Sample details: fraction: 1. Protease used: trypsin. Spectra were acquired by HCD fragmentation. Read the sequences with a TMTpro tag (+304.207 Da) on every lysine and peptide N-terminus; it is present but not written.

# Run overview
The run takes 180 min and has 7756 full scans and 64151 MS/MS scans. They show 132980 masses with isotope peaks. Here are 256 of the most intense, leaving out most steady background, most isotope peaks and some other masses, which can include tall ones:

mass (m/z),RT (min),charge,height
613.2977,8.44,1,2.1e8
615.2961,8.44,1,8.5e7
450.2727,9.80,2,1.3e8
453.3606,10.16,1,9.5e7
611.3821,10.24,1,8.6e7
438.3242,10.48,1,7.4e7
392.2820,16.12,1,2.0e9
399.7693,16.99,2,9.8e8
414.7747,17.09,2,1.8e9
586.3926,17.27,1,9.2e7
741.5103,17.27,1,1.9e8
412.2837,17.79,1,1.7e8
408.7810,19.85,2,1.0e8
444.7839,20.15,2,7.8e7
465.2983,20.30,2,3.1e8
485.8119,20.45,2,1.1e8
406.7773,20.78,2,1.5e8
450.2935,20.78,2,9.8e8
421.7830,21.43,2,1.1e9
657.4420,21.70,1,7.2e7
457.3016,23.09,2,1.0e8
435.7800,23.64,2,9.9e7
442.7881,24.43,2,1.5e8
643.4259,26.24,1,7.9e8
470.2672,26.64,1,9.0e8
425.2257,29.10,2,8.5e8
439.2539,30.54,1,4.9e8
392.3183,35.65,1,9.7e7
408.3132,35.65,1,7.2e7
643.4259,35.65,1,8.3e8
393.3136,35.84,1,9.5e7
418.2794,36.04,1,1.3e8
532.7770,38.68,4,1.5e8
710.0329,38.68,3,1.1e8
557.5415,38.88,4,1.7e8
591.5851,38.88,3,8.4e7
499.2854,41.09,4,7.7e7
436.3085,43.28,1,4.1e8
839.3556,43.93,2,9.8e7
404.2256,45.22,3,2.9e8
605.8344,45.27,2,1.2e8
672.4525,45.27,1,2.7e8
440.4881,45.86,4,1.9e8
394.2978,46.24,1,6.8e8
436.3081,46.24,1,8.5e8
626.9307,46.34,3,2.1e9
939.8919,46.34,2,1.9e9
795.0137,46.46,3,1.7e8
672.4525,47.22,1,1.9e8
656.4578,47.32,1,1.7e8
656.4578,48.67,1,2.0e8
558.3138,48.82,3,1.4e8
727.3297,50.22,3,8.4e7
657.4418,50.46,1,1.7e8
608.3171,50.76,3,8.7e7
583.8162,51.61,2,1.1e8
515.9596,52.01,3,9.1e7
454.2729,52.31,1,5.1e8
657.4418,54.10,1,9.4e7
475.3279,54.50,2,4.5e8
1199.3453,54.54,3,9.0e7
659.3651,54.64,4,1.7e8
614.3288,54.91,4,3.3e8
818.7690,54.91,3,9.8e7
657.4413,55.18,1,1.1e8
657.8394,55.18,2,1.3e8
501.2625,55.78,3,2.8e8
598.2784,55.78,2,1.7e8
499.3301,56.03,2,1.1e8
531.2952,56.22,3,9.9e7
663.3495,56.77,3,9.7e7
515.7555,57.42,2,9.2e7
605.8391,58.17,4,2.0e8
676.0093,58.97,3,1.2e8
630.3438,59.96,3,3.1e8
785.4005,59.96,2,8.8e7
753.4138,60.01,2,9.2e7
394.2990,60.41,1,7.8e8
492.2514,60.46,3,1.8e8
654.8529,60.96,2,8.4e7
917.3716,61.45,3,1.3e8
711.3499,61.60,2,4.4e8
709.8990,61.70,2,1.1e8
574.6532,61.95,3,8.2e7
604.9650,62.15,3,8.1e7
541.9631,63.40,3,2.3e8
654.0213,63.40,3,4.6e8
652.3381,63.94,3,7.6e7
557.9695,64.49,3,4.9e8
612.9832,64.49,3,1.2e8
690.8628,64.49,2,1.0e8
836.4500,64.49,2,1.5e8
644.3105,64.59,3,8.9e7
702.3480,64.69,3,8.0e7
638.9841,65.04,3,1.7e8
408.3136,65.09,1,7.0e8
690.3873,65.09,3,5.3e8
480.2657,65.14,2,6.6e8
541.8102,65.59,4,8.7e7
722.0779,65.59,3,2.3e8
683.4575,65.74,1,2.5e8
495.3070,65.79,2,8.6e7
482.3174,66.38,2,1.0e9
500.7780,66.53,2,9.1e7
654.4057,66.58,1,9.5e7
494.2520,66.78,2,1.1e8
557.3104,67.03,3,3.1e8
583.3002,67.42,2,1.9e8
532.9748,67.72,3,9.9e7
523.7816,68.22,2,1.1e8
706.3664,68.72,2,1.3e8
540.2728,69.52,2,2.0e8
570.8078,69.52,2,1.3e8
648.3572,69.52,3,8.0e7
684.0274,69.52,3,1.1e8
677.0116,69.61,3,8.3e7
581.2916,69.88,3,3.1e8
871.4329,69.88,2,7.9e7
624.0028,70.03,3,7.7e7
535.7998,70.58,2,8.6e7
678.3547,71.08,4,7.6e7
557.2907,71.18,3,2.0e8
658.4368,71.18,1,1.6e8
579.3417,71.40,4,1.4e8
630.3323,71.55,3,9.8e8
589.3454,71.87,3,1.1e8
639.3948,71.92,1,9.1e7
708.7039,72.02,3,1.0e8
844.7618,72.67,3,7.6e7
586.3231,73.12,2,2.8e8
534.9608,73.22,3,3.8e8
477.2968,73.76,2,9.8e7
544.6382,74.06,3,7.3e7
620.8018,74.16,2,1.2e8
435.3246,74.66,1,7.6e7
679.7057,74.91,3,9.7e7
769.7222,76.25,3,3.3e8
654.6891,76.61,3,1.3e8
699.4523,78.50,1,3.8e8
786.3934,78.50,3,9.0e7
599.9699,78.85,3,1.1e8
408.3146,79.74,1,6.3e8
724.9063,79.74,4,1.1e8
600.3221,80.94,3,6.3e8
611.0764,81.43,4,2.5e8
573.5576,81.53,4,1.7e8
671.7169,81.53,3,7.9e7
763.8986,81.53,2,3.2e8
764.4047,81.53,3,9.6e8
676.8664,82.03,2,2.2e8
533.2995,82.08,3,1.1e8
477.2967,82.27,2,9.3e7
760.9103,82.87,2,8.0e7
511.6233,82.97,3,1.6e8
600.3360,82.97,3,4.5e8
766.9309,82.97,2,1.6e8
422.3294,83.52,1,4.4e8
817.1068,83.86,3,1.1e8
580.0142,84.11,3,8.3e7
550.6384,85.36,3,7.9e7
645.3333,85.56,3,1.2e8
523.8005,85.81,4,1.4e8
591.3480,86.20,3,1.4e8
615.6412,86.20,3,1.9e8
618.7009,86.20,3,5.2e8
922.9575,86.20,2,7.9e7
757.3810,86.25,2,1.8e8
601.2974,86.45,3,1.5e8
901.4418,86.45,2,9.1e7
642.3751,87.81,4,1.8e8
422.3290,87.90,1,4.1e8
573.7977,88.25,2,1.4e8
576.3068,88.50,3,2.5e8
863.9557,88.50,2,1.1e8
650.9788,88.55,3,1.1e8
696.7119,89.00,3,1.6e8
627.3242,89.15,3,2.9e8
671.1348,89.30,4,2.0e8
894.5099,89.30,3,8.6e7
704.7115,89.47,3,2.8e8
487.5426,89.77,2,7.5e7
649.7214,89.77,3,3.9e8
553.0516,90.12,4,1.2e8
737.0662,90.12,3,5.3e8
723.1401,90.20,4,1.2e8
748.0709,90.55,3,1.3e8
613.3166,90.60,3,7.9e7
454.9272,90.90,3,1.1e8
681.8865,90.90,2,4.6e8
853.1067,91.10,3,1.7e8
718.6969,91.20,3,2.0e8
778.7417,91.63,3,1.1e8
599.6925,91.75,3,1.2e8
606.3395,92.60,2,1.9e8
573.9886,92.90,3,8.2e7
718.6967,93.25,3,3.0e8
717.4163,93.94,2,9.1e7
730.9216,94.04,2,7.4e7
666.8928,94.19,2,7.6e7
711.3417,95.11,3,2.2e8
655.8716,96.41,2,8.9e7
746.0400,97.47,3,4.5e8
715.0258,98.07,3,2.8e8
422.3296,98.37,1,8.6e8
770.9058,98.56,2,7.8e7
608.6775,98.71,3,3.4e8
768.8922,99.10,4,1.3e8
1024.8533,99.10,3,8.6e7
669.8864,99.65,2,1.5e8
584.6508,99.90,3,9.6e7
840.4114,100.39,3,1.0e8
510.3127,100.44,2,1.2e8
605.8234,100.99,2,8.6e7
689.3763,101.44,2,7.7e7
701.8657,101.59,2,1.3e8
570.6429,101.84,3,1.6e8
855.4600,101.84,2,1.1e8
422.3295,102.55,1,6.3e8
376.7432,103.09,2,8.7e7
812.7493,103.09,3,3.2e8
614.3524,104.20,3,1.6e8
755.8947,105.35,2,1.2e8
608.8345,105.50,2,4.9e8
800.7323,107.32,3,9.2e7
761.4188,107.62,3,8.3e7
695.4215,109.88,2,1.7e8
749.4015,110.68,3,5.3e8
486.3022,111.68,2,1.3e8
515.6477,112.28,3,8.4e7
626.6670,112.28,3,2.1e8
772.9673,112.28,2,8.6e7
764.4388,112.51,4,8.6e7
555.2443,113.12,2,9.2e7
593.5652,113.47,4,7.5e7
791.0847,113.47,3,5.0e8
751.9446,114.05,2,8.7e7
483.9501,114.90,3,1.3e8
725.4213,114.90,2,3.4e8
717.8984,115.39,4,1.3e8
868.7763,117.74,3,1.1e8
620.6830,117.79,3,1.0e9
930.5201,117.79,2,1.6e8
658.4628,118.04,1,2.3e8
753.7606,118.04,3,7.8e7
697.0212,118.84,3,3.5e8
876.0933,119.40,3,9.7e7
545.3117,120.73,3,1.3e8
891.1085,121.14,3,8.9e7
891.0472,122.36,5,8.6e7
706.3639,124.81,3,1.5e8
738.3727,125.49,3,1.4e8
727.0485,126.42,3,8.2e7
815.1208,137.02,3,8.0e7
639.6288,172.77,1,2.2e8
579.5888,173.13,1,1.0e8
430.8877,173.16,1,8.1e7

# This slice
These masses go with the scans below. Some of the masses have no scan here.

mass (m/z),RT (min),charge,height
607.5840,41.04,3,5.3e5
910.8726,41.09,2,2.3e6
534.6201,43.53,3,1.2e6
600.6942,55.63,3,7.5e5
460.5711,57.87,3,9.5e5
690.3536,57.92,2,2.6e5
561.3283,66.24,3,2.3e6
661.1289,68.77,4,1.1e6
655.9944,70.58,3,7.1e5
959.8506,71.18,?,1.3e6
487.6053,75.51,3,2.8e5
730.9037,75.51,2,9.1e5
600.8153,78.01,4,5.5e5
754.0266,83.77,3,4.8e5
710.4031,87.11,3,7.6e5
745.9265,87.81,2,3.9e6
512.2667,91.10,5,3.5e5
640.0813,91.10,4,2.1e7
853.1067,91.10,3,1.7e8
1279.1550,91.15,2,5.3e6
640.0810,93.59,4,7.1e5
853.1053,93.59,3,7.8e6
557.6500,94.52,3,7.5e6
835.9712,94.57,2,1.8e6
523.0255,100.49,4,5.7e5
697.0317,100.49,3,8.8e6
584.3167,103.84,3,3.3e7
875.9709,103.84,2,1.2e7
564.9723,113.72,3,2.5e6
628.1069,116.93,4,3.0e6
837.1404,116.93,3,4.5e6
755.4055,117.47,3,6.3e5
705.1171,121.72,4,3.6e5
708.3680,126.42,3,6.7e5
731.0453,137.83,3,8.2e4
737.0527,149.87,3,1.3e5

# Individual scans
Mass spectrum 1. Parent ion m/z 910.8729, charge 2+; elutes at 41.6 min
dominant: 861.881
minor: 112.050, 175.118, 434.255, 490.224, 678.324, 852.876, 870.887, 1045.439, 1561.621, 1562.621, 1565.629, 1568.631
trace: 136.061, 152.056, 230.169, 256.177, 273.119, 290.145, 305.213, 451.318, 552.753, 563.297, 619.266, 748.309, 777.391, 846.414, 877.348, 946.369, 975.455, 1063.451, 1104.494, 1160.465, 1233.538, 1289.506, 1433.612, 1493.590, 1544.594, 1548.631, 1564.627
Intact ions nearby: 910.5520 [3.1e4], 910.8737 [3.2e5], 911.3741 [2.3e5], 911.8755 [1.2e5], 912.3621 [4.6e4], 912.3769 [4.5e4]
Fragment annotation: y1 +R 175.118; y2 +D 290.145; y4 +AE 490.224; y5 +E 619.266; y6 +E 748.309; y7 +E 877.348; b1 +E 434.255; b2 +E 563.297; b3 +D 678.324; b4 +V 777.391; y2-NH3 273.119; y8-H3PO4 946.369; y9-H3PO4 1045.439; y10-H3PO4 1160.465; y11-H3PO4 1289.506; b5-H3PO4 846.414; b6-H3PO4 975.455; b7-H3PO4 1104.494; b8-H3PO4 1233.538; b10-H3PO4 1433.612; b11-H3PO4 1548.631; prec-H3PO4²⁺ 861.881; whole tag 305.213
Candidates:
* EEDVS(+79.97)EEEAEDR (prob. 99%)

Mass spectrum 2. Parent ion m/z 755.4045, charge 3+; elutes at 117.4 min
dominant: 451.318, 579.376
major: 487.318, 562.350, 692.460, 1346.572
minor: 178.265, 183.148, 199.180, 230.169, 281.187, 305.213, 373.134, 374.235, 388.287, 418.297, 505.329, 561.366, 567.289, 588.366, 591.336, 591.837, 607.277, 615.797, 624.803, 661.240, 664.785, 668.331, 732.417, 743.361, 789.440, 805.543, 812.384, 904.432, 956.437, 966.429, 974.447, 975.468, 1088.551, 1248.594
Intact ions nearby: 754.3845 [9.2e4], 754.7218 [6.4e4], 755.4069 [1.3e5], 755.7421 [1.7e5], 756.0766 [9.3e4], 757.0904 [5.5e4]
Fragment annotation: y1 +K 451.318; y2 +Q 579.376; y3 +L 692.460; y4 +L 805.543; b4 743.361; b7 +SGS 974.447; b10 +QED 1346.572; y2-H2O 561.366; y2-NH3 562.350; b2-H3PO4 487.318; b2-H2O 567.289; b3-H3PO4 588.366; b3-H2O 668.331; b5-H3PO4 732.417; b5-H2O 812.384; b6-H3PO4 789.440; b7-H2O 956.437; b10-H3PO4 1248.594; int. QED 373.134; whole tag 305.213
Candidates:
* S(+79.97)LTGSGSQEDLLLQK (prob. 90%)
* SLT(+79.97)GSGSQEDLLLQK (prob. 5%)
Too few site-determining ions to place the modification firmly.

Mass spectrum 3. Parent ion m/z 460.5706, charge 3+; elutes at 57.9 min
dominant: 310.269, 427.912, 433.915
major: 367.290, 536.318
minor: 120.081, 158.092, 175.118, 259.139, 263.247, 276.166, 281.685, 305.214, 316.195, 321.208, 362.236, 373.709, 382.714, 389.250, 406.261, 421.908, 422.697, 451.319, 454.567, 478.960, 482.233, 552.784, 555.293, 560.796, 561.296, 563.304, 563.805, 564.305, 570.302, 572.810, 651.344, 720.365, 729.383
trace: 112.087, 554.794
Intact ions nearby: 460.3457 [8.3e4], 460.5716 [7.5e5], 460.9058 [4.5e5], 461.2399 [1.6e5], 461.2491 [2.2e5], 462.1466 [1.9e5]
Fragment annotation: y1 +R 175.118; y2 +T 276.166; y3 +L 389.250; y4 +F 536.318; y5 +D 651.344; b1 +T 406.261; b2²⁺ +R 281.685; b4²⁺ +S(+79.97)D 422.697; y1-NH3 158.092; y2-NH3 259.139; y6-H3PO4 720.365; b3-H3PO4²⁺ 316.195; b4-H3PO4²⁺ 373.709; prec-H3PO4³⁺ 427.912; prec-H2O³⁺ 454.567; Imm-R-NH3 112.087; Imm-F 120.081; whole tag 305.214
Candidates:
* TRS(+79.97)DFLTR (prob. 99%)

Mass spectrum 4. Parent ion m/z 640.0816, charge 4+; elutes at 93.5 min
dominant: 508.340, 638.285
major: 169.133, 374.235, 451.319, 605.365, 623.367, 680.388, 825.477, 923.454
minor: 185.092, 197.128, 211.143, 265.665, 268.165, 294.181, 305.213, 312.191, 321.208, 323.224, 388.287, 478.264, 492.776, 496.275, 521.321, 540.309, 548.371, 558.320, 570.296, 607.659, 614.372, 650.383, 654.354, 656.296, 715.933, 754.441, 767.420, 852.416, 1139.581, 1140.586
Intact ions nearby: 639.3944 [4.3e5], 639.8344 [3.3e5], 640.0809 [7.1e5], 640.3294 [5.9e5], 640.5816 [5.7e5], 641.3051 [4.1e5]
Fragment annotation: y1 +K 451.319; y2 +G 508.340; y3 +D 623.367; y3²⁺ 312.191; y4 +G 680.388; y5 +S 767.420; y9 1139.581; y9²⁺ 570.296; b3 +S(+79.97)PS 656.296; b5 +PV 852.416; b6 +A 923.454; b3-H3PO4 558.320; b3-H2O 638.285; b5-H3PO4 754.441; b6-H3PO4 825.477; int. PV-CO 169.133; int. PS 185.092; int. PV 197.128; int. PL 211.143; int. PVA 268.165; int. PSPLT 496.275; whole tag 305.213; y9 M+1 1140.586
Candidates:
* S(+79.97)PSPVAPSPLTPTSSSGDGK (prob. 90%)

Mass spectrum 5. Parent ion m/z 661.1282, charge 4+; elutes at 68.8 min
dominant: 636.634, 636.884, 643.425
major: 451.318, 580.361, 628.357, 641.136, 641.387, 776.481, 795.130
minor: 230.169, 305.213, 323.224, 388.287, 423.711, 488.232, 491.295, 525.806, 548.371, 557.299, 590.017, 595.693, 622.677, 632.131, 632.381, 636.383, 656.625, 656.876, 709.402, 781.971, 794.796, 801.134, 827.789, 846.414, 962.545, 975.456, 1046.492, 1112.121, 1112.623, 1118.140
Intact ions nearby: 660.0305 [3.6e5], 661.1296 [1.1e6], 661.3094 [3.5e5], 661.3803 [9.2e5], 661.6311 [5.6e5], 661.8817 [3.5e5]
Fragment annotation: y1 +K 451.318; y2 +E 580.361; y4 +PV 776.481; y6 +GE 962.545; b3²⁺ +KED 491.295; b8³⁺ 622.677; y9-H3PO4²⁺ 781.971; b4-H3PO4²⁺ 525.806; prec-H3PO4⁴⁺ 636.634; prec-H2O⁴⁺ 656.625; prec-NH3⁴⁺ 656.876; whole tag 305.213; prec-H3PO4⁴⁺ M+1 636.884
Candidates:
* KEDS(+79.97)VKGEPVEK (prob. 98%)

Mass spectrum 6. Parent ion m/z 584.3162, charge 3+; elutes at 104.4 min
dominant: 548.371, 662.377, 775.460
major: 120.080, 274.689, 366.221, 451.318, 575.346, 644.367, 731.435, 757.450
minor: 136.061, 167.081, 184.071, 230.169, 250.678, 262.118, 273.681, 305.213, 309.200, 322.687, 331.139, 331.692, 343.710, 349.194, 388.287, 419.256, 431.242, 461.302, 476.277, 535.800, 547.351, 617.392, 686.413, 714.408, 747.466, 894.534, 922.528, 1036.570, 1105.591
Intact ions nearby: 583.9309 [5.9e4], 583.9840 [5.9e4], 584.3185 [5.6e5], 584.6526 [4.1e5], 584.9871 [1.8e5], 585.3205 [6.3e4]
Fragment annotation: y1 +K 451.318; y2 +P 548.371; y2²⁺ 274.689; b1 +N 419.256; b2 +G 476.277; b3 +V 575.346; b4 +S 662.377; b5 +L 775.460; b6 +F 922.528; b7 +N 1036.570; y3-H3PO4 617.392; y3-H3PO4²⁺ 309.200; y4-H3PO4 731.435; y4-H3PO4²⁺ 366.221; b4-H2O 644.367; b5-H2O 757.450; b8-H3PO4 1105.591; a3 547.351; a5 747.466; a6 894.534; int. FN 262.118; Imm-F 120.080; whole tag 305.213
Candidates:
* NGVSLFNS(+79.97)PK (prob. 99%)

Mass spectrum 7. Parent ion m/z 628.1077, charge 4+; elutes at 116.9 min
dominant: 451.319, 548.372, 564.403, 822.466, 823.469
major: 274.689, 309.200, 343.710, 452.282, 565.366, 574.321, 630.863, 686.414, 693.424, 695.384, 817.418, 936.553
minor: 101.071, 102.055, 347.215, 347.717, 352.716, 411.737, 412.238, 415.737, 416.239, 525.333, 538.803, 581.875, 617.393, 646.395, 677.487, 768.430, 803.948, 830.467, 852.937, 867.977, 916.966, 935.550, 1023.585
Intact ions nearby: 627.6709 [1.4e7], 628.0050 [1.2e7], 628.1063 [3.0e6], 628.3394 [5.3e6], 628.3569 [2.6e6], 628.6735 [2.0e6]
Fragment annotation: y1 +K 451.319; y2 +L 564.403; y3 +I 677.487; b4²⁺ 538.803; b5²⁺ +A 574.321; b6²⁺ +L 630.863; b7²⁺ +E 695.384; b9²⁺ +ED 817.418; b10²⁺ +A 852.937; b11²⁺ +Q 916.966; b5-H3PO4²⁺ 525.333; b6-H3PO4²⁺ 581.875; b7-H3PO4²⁺ 646.395; b9-H3PO4²⁺ 768.430; b10-H3PO4²⁺ 803.948; b11-H3PO4²⁺ 867.977; Imm-Q 101.071; Imm-E 102.055
Candidates:
* KS(+79.97)TAALEEDAQILK (prob. 60%)
* KST(+79.97)AALEEDAQILK (prob. 40%)
Too few site-determining ions to place the modification firmly.

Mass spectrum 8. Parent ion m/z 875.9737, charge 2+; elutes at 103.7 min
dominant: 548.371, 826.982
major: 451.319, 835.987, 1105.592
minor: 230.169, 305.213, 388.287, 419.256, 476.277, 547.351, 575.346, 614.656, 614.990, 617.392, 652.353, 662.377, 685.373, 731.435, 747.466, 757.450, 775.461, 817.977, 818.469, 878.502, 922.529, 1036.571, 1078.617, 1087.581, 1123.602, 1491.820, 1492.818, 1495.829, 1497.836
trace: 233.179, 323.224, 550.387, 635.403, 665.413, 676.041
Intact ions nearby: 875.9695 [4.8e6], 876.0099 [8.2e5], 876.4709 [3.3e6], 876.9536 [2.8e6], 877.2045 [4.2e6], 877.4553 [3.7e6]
The same neutral mass as scan 6, in a different charge state. The peaks in common include scan 6's b2, b3, b4, b5, b6, b7, y1 and y2.
Fragment annotation: y1 +K 451.319; y2 +P 548.371; b1 +N 419.256; b2 +G 476.277; b3 +V 575.346; b4 +S 662.377; b5 +L 775.461; b6 +F 922.529; b7 +N 1036.571; y3-H3PO4 617.392; y4-H3PO4 731.435; y5-H3PO4 878.502; y7-H3PO4 1078.617; b5-H2O 757.450; b8-H3PO4 1105.592; a3 547.351; a5 747.466; prec-H3PO4²⁺ 826.982; whole tag 305.213
Candidates:
* NGVSLFNS(+79.97)PK (prob. 99%)

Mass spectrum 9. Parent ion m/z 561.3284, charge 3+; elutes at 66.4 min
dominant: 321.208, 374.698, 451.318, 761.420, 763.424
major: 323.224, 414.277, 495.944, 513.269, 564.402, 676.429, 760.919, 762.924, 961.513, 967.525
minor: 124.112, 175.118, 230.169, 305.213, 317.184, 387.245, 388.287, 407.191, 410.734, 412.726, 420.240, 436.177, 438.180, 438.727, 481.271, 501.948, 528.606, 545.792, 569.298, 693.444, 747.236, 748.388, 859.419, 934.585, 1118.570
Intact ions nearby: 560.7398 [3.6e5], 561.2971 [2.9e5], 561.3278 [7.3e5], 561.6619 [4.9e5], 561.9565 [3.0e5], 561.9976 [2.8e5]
Fragment annotation: y1 +K 451.318; y2 +L 564.402; y3 +E 693.444; y5 +QL 934.585; b3²⁺ +RGD 317.184; b4 +D 748.388; b4²⁺ 374.698; b5²⁺ +Q 438.727; b7 +LE 1118.570; b5-NH3 859.419; whole tag 305.213
Candidates:
* RGDDQLELK (prob. 99%)

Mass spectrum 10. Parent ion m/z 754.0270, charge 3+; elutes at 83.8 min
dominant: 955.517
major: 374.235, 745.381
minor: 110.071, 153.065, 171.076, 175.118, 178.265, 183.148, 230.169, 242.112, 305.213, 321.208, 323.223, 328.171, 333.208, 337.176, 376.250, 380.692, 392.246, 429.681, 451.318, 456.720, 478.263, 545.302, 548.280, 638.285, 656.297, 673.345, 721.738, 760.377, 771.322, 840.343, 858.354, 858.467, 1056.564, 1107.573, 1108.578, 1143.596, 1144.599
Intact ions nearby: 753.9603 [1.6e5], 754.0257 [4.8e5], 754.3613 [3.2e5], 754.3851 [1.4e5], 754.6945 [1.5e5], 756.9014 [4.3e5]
Fragment annotation: y1 +R 175.118; y4 +QIE 545.302; y6 +AE 745.381; y7 +I 858.467; y8 +P 955.517; y8²⁺ 478.263; y9 +T 1056.564; y10 +S 1143.596; b3 +S(+79.97)PS 656.297; b4 +D 771.322; b5 +S 858.354; b3-H2O 638.285; b4-H3PO4 673.345; b5-H3PO4 760.377; b5-H2O 840.343; whole tag 305.213; y10 M+1 1144.599
Candidates:
* S(+79.97)PSDSSTASTPIAEQIER (prob. 80%)
* SPS(+79.97)DSSTASTPIAEQIER (prob. 15%)
Too few site-determining ions to place the modification firmly.

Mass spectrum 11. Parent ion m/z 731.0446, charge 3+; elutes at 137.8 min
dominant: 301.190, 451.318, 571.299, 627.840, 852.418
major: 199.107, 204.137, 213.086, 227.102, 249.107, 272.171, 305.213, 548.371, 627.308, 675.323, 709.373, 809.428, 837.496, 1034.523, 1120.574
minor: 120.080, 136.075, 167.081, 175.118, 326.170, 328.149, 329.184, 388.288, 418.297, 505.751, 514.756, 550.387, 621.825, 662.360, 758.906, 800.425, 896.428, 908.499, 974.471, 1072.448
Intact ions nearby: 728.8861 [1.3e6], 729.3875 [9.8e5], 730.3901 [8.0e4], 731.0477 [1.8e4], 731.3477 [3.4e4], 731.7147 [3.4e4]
Fragment annotation: y2 +TE 249.107; y6 675.323; b6²⁺ 514.756; b7²⁺ +I 571.299; b8²⁺ +L 627.840; b9²⁺ +Y 709.373; b10²⁺ +V 758.906; b11²⁺ +T 809.428; b6-H2O²⁺ 505.751; b11-H2O²⁺ 800.425; int. PEV 326.170; int. TPE 328.149; Imm-Y 136.075; whole tag 305.213
Candidates:
* RGSET(+79.97)LILYVTPEVTE (prob. 25%)
* RGSETLILY(+79.97)VTPEVTE (prob. 10%)
Too few site-determining ions to place the modification firmly.

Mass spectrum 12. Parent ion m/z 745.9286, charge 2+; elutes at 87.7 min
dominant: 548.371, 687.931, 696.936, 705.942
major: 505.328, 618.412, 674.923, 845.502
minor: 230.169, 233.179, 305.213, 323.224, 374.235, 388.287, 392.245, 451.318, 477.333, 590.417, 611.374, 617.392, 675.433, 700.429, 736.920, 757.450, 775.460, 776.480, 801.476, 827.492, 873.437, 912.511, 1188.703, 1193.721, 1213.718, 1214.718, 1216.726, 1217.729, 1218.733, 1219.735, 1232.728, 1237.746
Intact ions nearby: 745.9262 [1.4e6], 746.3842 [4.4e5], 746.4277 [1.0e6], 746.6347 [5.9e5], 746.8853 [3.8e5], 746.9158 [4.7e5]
Fragment annotation: y1 +K 451.318; y2 +P 548.371; y5 +TGS(+79.97) 873.437; b1 +S 392.245; b2 +L 505.328; b3 +I 618.412; b5 +TG 776.480; y3-H3PO4 617.392; y5-H3PO4 775.460; b6-H3PO4 845.502; a2 477.333; a3 590.417; prec-H3PO4²⁺ 696.936; prec-H2O²⁺ 736.920; whole tag 305.213
Candidates:
* SLITGS(+79.97)PK (prob. 45%)
* SLITGPS(+79.97)K (prob. 25%)
Two adjacent residues could be the other way round.

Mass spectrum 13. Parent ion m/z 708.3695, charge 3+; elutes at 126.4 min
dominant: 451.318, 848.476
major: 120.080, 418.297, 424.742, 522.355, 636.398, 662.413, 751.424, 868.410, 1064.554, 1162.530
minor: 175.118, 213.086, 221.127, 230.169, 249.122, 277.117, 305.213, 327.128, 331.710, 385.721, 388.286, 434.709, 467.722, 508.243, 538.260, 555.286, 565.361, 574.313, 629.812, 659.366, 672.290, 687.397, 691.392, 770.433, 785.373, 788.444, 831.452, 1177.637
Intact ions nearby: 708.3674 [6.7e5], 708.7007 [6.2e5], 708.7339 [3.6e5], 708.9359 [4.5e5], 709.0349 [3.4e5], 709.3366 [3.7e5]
Fragment annotation: y1 +K 451.318; y2 +A 522.355; y3 +N 636.398; y4 +D 751.424; y5 +P 848.476; y5²⁺ 424.742; b3 +S(+79.97)AE 672.290; b4 +L 785.373; b7 +TFE 1162.530; y5-NH3 831.452; b3-H3PO4 574.313; b4-H3PO4 687.397; b5-H3PO4 788.444; b5-H2O 868.410; b7-H3PO4 1064.554; b8-H3PO4 1177.637; int. PD 213.086; int. TF-CO 221.127; int. TF 249.122; int. FE 277.117; int. PDN 327.128; Imm-F 120.080; whole tag 305.213
Candidates:
* S(+79.97)AELTFELPDNAK (prob. 95%)

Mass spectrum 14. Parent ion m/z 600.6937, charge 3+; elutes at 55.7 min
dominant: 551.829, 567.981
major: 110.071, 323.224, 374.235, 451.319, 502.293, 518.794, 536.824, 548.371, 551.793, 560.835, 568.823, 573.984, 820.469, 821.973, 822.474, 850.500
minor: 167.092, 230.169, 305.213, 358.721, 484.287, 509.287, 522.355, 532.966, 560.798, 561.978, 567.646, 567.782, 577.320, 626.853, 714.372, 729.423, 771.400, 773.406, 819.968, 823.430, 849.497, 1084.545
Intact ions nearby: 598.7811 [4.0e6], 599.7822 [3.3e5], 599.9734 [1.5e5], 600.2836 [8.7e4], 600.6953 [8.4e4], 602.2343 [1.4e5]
Fragment annotation: y1 +K 451.319; y2 +P 548.371; b3²⁺ +DKD 484.287; b5²⁺ +GE 577.320; b6²⁺ +V 626.853; whole tag 305.213
Candidates:
* DKDGEVPK (prob. 70%)

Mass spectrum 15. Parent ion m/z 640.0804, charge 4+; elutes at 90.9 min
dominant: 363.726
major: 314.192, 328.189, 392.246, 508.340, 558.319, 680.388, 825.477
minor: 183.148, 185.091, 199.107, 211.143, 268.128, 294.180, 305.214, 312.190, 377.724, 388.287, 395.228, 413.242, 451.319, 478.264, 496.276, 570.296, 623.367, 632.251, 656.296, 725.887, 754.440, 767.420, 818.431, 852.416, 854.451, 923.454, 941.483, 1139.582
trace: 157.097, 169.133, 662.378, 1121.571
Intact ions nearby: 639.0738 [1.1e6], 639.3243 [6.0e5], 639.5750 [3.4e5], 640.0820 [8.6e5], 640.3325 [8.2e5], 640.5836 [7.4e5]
Same precursor as scan 4, but 3 min earlier. A modification may sit on another residue here, which would move the fragments between the two sites. Recurring here: that scan's y1, y2, y3, y3²⁺, y4, y5, y9 and y9²⁺.
Fragment annotation: y1 +K 451.319; y2 +G 508.340; y3 +D 623.367; y3²⁺ 312.190; y4 +G 680.388; y5 +S 767.420; y6 +S 854.451; y7 +S 941.483; y9 +PT 1139.582; y9²⁺ 570.296; y12²⁺ +PLT 725.887; b1 +S 392.246; b3 +PS(+79.97) 656.296; b5 +PV 852.416; b6 +A 923.454; y4-H2O 662.378; y9-H2O 1121.571; b3-H3PO4 558.319; b5-H3PO4 754.440; b6-H3PO4 825.477; int. PS-CO 157.097; int. PL-CO 183.148; int. PS 185.091; int. TP 199.107; int. PL 211.143; int. PSPL 395.228; int. PSPLT 496.276; whole tag 305.214
Candidates:
* SPS(+79.97)PVAPSPLTPTSSSGDGK (prob. 98%)

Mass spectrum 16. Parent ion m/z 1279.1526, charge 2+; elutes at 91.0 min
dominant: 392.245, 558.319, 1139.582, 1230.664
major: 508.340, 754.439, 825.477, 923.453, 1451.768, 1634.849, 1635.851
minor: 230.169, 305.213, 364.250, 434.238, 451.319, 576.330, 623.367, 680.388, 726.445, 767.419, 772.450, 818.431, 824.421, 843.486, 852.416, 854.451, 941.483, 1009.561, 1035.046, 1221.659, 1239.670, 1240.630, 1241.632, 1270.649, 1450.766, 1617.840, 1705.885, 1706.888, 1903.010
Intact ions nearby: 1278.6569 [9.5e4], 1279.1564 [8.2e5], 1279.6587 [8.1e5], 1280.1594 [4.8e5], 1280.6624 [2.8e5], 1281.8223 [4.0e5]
The same neutral mass as scan 15, at another charge and at about the same time. The peaks in common include scan 15's y1, y2, y3, y4, y5, y6, y7 and y9.
Fragment annotation: y1 +K 451.319; y2 +G 508.340; y3 +D 623.367; y4 +G 680.388; y5 +S 767.419; y6 +S 854.451; y7 +S 941.483; y9 +PT 1139.582; y10 +T 1240.630; y12 +PL 1450.766; y14 +PS 1634.849; y15 +A 1705.885; b1 +S 392.245; b5 852.416; b6 +A 923.453; b3-H3PO4 558.319; b5-H3PO4 754.439; b6-H3PO4 825.477; b8-H3PO4 1009.561; a1 364.250; a5 824.421; prec-NH3²⁺ 1270.649; whole tag 305.213; y10 M+1 1241.632; y12 M+1 1451.768; y14 M+1 1635.851; y15 M+1 1706.888
Candidates:
* SPS(+79.97)PVAPSPLTPTSSSGDGK (prob. 95%)

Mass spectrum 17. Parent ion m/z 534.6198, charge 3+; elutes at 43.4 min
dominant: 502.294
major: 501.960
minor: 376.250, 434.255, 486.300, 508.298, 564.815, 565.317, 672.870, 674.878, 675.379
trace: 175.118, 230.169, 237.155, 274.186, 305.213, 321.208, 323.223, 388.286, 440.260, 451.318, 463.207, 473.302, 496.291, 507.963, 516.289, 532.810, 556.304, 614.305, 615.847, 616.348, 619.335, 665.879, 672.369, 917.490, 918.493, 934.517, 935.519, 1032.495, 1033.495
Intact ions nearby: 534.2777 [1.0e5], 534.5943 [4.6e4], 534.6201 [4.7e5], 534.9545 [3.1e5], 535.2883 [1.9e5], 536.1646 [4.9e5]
Fragment annotation: y1 +R 175.118; y2 +V 274.186; y9 1032.495; b1 +A 376.250; b2 +P 473.302; b8²⁺ 532.810; y4-H3PO4 440.260; y9-H3PO4 934.517; y10-H3PO4²⁺ 516.289; y11-H3PO4²⁺ 564.815; b10-H3PO4²⁺ 615.847; prec-H3PO4³⁺ 501.960; whole tag 305.213; y9-H3PO4 M+1 935.519; y9 M+1 1033.495
Candidates:
* APPPGPSRPS(+79.97)VR (prob. 90%)
* APPPGPS(+79.97)RPSVR (prob. 5%)
Too few site-determining ions to place the modification firmly.

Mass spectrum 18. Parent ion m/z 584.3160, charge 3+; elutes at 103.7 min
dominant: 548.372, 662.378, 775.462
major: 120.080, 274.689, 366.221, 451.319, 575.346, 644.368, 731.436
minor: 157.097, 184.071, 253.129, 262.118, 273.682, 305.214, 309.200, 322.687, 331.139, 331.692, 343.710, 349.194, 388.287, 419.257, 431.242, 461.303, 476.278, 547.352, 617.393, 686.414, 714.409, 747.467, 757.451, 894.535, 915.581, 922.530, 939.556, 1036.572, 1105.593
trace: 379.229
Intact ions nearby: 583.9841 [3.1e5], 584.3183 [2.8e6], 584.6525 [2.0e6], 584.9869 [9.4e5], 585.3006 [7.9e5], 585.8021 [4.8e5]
The same precursor as scan 6. The peaks in common include that scan's b3, b4, b5, b6, b7, y1, y2 and y2²⁺.
Fragment annotation: y1 +K 451.319; y2 +P 548.372; y2²⁺ 274.689; b1 +N 419.257; b2 +G 476.278; b3 +V 575.346; b4 +S 662.378; b5 +L 775.462; b6 +F 922.530; b7 +N 1036.572; y3-H3PO4 617.393; y3-H3PO4²⁺ 309.200; y4-H3PO4 731.436; y4-H3PO4²⁺ 366.221; b4-H2O 644.368; b5-H2O 757.451; b8-H3PO4 1105.593; a3 547.352; a5 747.467; a6 894.535; int. GV 157.097; int. FN 262.118; Imm-F 120.080; whole tag 305.214
Candidates:
* NGVSLFNS(+79.97)PK (prob. 99%)

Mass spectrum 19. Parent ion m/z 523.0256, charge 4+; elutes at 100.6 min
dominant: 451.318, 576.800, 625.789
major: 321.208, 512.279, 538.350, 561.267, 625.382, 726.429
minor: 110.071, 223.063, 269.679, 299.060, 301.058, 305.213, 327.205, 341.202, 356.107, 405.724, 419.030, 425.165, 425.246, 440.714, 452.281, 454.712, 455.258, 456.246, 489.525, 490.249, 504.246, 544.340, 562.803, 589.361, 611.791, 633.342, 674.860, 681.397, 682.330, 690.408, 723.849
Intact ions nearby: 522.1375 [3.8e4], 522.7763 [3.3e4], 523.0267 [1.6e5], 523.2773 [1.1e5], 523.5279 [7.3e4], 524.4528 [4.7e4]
Fragment annotation: y1 +K 451.318; y2 +S 538.350; y2²⁺ 269.679; y3 +S 625.382; y4 +T 726.429; b5²⁺ 454.712; b6²⁺ +V 504.246; b7²⁺ +N 561.267; b8²⁺ +E 625.789; b9²⁺ +L 682.330; b3-H3PO4 544.340; b4-H3PO4 681.397; b4-H3PO4²⁺ 341.202; b5-H3PO4²⁺ 405.724; b6-H3PO4²⁺ 455.258; b7-H3PO4²⁺ 512.279; b8-H3PO4²⁺ 576.800; b9-H3PO4²⁺ 633.342; b10-H2O²⁺ 723.849; int. VNEL 456.246; Imm-H 110.071; whole tag 305.213
Candidates:
* S(+79.97)LGHEVNELTSSK (prob. 98%)

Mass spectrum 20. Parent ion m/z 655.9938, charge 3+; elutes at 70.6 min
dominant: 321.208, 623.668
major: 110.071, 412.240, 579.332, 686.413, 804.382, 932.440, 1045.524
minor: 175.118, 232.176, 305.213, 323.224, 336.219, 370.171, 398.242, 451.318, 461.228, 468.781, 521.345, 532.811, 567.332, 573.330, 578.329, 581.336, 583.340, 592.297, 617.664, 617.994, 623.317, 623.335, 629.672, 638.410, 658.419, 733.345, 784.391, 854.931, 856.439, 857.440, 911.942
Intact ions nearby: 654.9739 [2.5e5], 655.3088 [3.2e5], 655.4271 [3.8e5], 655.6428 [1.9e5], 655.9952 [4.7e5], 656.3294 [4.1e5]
Fragment annotation: y1 +R 175.118; y7 733.345; y8 +A 804.382; y9 +Q 932.440; y10 +L 1045.524; b4 784.391; b5²⁺ +H 461.228; y3-NH3 370.171; b3-H3PO4 573.330; b4-H3PO4 686.413; b5-H3PO4²⁺ 412.240; b6-H3PO4²⁺ 468.781; b7-H3PO4²⁺ 532.811; prec-H3PO4³⁺ 623.335; Imm-H 110.071; whole tag 305.213
Candidates:
* AS(+79.97)QLHLQASASTPDR (prob. 80%)

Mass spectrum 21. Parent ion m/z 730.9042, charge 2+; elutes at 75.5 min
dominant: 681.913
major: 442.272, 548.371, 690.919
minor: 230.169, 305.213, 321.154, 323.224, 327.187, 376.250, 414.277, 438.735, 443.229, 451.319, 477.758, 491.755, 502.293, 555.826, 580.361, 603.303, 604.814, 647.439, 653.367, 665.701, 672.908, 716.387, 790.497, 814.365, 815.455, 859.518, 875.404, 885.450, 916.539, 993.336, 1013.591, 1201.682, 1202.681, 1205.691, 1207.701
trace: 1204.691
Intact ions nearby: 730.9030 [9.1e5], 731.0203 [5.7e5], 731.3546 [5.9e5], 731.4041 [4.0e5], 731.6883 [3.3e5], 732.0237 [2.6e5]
Fragment annotation: y1 +K 451.319; y2 +P 548.371; y3 +V 647.439; b1 +A 376.250; b5 814.365; b3-H3PO4 502.293; b5-H3PO4 716.387; b6-H3PO4 815.455; prec-H3PO4²⁺ 681.913; whole tag 305.213
Candidates:
* AGS(+79.97)VDVPK (prob. 99%)

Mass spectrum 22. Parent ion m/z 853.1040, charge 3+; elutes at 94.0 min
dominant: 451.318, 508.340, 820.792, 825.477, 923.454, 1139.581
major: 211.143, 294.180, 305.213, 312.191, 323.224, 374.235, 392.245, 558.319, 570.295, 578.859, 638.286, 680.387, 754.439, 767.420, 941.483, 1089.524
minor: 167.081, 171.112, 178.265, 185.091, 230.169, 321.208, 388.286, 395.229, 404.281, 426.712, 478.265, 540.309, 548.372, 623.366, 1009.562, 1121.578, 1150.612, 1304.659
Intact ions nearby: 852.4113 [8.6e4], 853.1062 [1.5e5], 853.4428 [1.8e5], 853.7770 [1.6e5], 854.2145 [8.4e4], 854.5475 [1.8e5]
The same neutral mass as scan 16, at another charge, but 3 min later. The peaks in common include scan 16's b6, y1, y2, y3, y4, y5, y7 and y9.
Fragment annotation: y1 +K 451.318; y2 +G 508.340; y3 +D 623.366; y3²⁺ 312.191; y4 +G 680.387; y5 +S 767.420; y7 +SS 941.483; y9 +PT 1139.581; y9²⁺ 570.295; b1 +S 392.245; b6 923.454; y9-H2O 1121.578; b3-H3PO4 558.319; b3-H2O 638.286; b5-H3PO4 754.439; b6-H3PO4 825.477; b8-H3PO4 1009.562; b8-H2O 1089.524; int. PS-H2O 167.081; int. VA 171.112; int. PS 185.091; int. PL 211.143; int. PSPL 395.229; whole tag 305.213
Candidates:
* SPS(+79.97)PVAPSPLTPTSSSGDGK (prob. 60%)
* S(+79.97)PSPVAPSPLTPTSSSGDGK (prob. 35%)
Too few site-determining ions to place the modification firmly.

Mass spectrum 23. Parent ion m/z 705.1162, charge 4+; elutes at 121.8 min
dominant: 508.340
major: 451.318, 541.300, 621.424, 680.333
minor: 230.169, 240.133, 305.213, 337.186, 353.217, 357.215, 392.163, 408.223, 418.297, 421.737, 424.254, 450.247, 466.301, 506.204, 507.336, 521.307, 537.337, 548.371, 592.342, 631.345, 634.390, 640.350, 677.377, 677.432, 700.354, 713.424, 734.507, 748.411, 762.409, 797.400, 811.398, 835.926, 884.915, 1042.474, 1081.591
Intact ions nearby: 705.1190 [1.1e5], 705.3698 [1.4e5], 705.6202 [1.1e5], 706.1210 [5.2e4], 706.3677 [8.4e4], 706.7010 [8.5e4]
Fragment annotation: y1 +K 451.318; y2 +G 508.340; y3 +I 621.424; y4 +L 734.507; b1 +L 418.297; b4 +GTH 713.424; b4²⁺ 357.215; b5²⁺ +E 421.737; b6²⁺ +G 450.247; b12²⁺ 811.398; b13²⁺ +M(+15.99) 884.915; b16²⁺ +NSN 1042.474; b8-H3PO4 1081.591; b8-H3PO4²⁺ 541.300; b10-H3PO4²⁺ 640.350; b10-H2O²⁺ 680.333; b12-H3PO4²⁺ 762.409; b13-H3PO4²⁺ 835.926; a3 548.371; int. PFM(+15.99) 392.163; int. PFM(+15.99)N 506.204; whole tag 305.213
Candidates:
* LGTHEGLS(+79.97)PTPFM(+15.99)NSNLIGK (prob. 98%)

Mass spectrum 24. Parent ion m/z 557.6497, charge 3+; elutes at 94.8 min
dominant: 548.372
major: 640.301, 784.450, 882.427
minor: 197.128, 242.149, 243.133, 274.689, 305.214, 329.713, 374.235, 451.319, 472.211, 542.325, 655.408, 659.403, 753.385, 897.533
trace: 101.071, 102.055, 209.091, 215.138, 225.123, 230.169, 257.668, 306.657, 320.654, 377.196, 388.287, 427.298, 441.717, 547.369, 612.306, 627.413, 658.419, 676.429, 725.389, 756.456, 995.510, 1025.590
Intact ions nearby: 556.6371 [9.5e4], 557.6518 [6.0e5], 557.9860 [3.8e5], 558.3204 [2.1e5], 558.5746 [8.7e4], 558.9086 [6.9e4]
Fragment annotation: y1 +K 451.319; y2 +P 548.372; y2²⁺ 274.689; y3 +Q 676.429; b1 +S(+79.97) 472.211; b3 +PA 640.301; b4 +L 753.385; b5 +E 882.427; b6 +I 995.510; y3-H2O 658.419; y3-NH3 659.403; b3-H3PO4 542.325; b4-H3PO4 655.408; b5-H3PO4 784.450; b6-H3PO4 897.533; b7-H3PO4 1025.590; a3 612.306; a4 725.389; int. LE-CO 215.138; int. LE-H2O 225.123; int. IQ 242.149; int. LE 243.133; Imm-Q 101.071; Imm-E 102.055; whole tag 305.214
Candidates:
* S(+79.97)PALEIQPK (prob. 99%)

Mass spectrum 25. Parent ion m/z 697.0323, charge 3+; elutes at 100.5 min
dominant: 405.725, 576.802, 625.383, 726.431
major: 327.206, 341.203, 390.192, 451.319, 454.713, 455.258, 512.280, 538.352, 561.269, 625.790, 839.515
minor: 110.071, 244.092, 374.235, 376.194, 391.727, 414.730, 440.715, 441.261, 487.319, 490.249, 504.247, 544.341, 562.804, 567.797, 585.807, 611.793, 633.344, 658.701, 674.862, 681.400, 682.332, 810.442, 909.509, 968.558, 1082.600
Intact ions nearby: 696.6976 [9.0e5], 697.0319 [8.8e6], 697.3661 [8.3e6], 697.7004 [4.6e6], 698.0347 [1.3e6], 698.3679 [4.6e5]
The same neutral mass as scan 19, in a different charge state and at about the same time. Recurring here: scan 19's b6²⁺, b7²⁺, b8²⁺, b9²⁺, y1, y2, y3 and y4.
Fragment annotation: y1 +K 451.319; y2 +S 538.352; y3 +S 625.383; y4 +T 726.431; y5 +L 839.515; y6 +E 968.558; y7 +N 1082.600; b4²⁺ 390.192; b5²⁺ +E 454.713; b6²⁺ +V 504.247; b7²⁺ +N 561.269; b8²⁺ +E 625.790; b9²⁺ +L 682.332; b2-H3PO4 487.319; b3-H3PO4 544.341; b4-H3PO4 681.400; b4-H3PO4²⁺ 341.203; b5-H3PO4 810.442; b5-H3PO4²⁺ 405.725; b6-H3PO4 909.509; b6-H3PO4²⁺ 455.258; b7-H3PO4²⁺ 512.280; b8-H3PO4²⁺ 576.802; b9-H3PO4²⁺ 633.344; int. NE 244.092; Imm-H 110.071
Candidates:
* S(+79.97)LGHEVNELTSSK (prob. 99%)

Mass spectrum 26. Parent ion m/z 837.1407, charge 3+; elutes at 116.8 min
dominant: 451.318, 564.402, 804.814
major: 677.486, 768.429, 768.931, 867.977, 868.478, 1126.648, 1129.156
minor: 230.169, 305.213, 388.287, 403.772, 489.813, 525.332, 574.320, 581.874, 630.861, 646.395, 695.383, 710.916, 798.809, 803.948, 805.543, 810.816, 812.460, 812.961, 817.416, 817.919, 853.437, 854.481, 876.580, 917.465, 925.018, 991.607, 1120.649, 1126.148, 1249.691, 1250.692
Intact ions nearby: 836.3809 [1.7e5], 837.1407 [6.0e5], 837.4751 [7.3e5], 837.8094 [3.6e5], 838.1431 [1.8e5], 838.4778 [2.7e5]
Fragment annotation: y1 +K 451.318; y2 +L 564.402; y3 +I 677.486; y4 +Q 805.543; y5 +A 876.580; y6 +D 991.607; y7 +E 1120.649; y8 +E 1249.691; b5²⁺ 574.320; b6²⁺ +L 630.861; b7²⁺ +E 695.383; b9²⁺ +ED 817.416; b2-H3PO4²⁺ 403.772; b4-H3PO4²⁺ 489.813; b5-H3PO4²⁺ 525.332; b6-H3PO4²⁺ 581.874; b7-H3PO4²⁺ 646.395; b8-H3PO4²⁺ 710.916; b9-H3PO4²⁺ 768.429; b10-H3PO4²⁺ 803.948; b11-H3PO4²⁺ 867.977; whole tag 305.213; b9-H3PO4²⁺ M+1 768.931; b9²⁺ M+1 817.919; b11-H3PO4²⁺ M+1 868.478; y8 M+1 1250.692
Candidates:
* KS(+79.97)TAALEEDAQILK (prob. 95%)

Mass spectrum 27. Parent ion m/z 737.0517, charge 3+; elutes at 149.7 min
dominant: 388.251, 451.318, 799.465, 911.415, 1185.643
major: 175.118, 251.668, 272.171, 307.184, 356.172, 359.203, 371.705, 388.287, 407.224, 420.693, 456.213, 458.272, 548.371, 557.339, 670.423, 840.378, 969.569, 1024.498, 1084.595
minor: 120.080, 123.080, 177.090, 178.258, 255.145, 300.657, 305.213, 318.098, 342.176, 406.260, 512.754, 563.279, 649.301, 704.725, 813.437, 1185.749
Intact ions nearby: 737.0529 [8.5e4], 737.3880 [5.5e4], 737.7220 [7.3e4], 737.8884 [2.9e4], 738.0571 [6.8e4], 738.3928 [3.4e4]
Fragment annotation: y1 +R 175.118; y2 +P 272.171; y3 +S 359.203; y4 +V 458.272; y5 +V 557.339; y6 +I 670.423; y7 +E 799.465; y9 +GL 969.569; y10 +D 1084.595; y11 +T 1185.643; b4 840.378; b5 +A 911.415; b6 +I 1024.498; y2-NH3 255.145; y3-NH3 342.176; b5-H3PO4 813.437; whole tag 305.213
Candidates:
* T(+79.97)PQEAITDGLEIVVSPR (prob. 95%)

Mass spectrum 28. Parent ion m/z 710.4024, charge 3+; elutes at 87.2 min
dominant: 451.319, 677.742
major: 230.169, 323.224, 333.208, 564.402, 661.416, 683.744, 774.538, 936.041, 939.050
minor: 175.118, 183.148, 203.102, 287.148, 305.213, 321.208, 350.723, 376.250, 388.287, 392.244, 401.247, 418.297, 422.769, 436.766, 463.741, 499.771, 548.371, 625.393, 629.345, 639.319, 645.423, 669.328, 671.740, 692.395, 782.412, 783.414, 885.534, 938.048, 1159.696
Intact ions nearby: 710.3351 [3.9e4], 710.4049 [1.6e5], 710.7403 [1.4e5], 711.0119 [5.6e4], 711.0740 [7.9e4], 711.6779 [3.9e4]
Fragment annotation: y1 +K 451.319; y2 +L 564.402; y4 +PI 774.538; y8 1159.696; b4-H3PO4²⁺ 350.723; b5-H3PO4²⁺ 401.247; b6-H3PO4²⁺ 436.766; b10-H3PO4²⁺ 629.345; b10-H2O²⁺ 669.328; prec-H3PO4³⁺ 677.742; whole tag 305.213
Candidates:
* GRLS(+79.97)TAPSNSPILK (prob. 85%)
* GRLST(+79.97)APSNSPILK (prob. 5%)
Too few site-determining ions to place the modification firmly.

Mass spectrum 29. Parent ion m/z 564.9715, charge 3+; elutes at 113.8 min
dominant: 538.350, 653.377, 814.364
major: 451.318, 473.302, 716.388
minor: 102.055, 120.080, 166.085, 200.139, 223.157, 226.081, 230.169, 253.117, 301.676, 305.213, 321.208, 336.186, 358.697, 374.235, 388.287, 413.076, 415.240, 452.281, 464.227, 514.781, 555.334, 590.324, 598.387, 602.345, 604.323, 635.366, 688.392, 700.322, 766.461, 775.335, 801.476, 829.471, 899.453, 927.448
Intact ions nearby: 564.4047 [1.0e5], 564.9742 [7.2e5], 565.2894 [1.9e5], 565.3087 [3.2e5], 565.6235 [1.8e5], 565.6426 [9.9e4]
Fragment annotation: y1 +K 451.318; y2 +S 538.350; y3 +D 653.377; y4 +L 766.461; b3 +S(+79.97)VE 700.322; b4 +N 814.364; b5 +L 927.448; y3-H2O 635.366; b2-H3PO4 473.302; b3-H3PO4 602.345; b4-H3PO4 716.388; b5-H3PO4 829.471; a5 899.453; Imm-E 102.055; whole tag 305.213
Candidates:
* S(+79.97)VENLLDSK (prob. 98%)

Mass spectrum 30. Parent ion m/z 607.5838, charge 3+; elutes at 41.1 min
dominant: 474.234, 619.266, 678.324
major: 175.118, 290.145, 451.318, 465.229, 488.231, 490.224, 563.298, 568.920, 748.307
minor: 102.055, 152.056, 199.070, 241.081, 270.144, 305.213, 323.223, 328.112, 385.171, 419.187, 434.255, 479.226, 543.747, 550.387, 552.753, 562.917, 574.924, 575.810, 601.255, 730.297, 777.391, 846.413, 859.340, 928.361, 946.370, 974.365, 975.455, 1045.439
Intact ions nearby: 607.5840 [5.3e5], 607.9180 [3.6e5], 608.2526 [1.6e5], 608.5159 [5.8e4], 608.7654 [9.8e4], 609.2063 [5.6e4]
Same neutral mass as scan 1, in a different charge state. The peaks in common include scan 1's b2, b3, b4, y1, y2, y4, y5 and y6.
Fragment annotation: y1 +R 175.118; y2 +D 290.145; y3 +E 419.187; y4 +A 490.224; y5 +E 619.266; y6 +E 748.307; b1 +E 434.255; b2 +E 563.298; b3 +D 678.324; b4 +V 777.391; y5-H2O 601.255; y6-H2O 730.297; y7-H2O 859.340; y8-H3PO4 946.370; y9-H3PO4 1045.439; b5-H3PO4 846.413; b6-H3PO4 975.455; prec-H3PO4³⁺ 574.924; Imm-E 102.055; whole tag 305.213
Candidates:
* EEDVS(+79.97)EEEAEDR (prob. 99%)

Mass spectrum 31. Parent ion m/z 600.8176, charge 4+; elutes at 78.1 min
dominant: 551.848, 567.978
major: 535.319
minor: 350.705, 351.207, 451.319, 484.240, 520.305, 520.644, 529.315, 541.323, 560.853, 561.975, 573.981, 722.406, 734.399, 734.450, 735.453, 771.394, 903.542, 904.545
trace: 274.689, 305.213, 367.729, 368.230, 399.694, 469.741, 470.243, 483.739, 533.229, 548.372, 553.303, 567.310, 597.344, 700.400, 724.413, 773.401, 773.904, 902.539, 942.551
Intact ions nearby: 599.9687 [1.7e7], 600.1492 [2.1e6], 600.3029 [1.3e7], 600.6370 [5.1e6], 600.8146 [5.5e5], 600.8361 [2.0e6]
Fragment annotation: no assignments
Candidates: none found

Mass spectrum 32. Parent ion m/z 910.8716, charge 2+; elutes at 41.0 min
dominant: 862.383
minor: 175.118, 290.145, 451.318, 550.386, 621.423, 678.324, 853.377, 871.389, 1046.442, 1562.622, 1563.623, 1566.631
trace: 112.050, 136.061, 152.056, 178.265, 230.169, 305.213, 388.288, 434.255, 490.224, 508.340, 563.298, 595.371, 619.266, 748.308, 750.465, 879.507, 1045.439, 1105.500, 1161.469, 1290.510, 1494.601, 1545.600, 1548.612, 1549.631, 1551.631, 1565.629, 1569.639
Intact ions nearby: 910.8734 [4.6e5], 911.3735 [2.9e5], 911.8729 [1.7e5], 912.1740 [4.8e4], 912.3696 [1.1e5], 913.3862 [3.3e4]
Same neutral mass as scan 30, in a different charge state and at about the same time. Recurring here: that scan's b1, b2, b3, y1, y2, y4, y5 and y6.
Fragment annotation: y1 +R 175.118; y2 +D 290.145; y4 +AE 490.224; y5 +E 619.266; y6 +E 748.308; b1 +E 434.255; b2 +E 563.298; b3 +D 678.324; y9-H3PO4 1045.439; whole tag 305.213
Candidates:
* EEDVS(+79.97)EEEAEDR (prob. 90%)

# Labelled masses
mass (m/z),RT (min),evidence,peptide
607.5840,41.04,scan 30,EEDVS(+79.97)EEEAEDR
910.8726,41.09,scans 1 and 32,EEDVS(+79.97)EEEAEDR
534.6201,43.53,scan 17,APPPGPSRPS(+79.97)VR (site uncertain)
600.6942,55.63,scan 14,DKDGEVPK (uncertain)
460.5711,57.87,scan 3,TRS(+79.97)DFLTR
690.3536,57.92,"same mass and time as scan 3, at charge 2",TRS(+79.97)DFLTR
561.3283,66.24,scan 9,RGDDQLELK
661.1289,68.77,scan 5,KEDS(+79.97)VKGEPVEK
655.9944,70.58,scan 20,AS(+79.97)QLHLQASASTPDR (uncertain)
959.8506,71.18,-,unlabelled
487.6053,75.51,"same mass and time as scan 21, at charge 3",AGS(+79.97)VDVPK
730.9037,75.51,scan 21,AGS(+79.97)VDVPK
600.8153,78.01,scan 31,unlabelled
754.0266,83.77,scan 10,S(+79.97)PSDSSTASTPIAEQIER (site uncertain)
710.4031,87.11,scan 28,GRLS(+79.97)TAPSNSPILK (site uncertain)
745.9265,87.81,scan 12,SLITGS(+79.97)PK (only a guess)
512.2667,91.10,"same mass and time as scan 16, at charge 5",SPS(+79.97)PVAPSPLTPTSSSGDGK
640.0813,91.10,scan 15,SPS(+79.97)PVAPSPLTPTSSSGDGK
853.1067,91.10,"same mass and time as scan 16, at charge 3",SPS(+79.97)PVAPSPLTPTSSSGDGK
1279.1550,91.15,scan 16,SPS(+79.97)PVAPSPLTPTSSSGDGK
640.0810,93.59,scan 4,S(+79.97)PSPVAPSPLTPTSSSGDGK
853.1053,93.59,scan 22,SPS(+79.97)PVAPSPLTPTSSSGDGK (site uncertain)
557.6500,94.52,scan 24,S(+79.97)PALEIQPK
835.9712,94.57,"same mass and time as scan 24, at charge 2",S(+79.97)PALEIQPK
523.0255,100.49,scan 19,S(+79.97)LGHEVNELTSSK
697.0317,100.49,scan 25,S(+79.97)LGHEVNELTSSK
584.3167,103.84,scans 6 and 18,NGVSLFNS(+79.97)PK
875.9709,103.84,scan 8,NGVSLFNS(+79.97)PK
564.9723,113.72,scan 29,S(+79.97)VENLLDSK
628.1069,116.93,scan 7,KS(+79.97)TAALEEDAQILK (site uncertain)
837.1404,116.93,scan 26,KS(+79.97)TAALEEDAQILK
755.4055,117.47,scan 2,S(+79.97)LTGSGSQEDLLLQK (site uncertain)
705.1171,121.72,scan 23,LGTHEGLS(+79.97)PTPFM(+15.99)NSNLIGK
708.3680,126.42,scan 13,S(+79.97)AELTFELPDNAK
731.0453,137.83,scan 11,RGSET(+79.97)LILYVTPEVTE (only a guess)
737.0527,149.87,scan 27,T(+79.97)PQEAITDGLEIVVSPR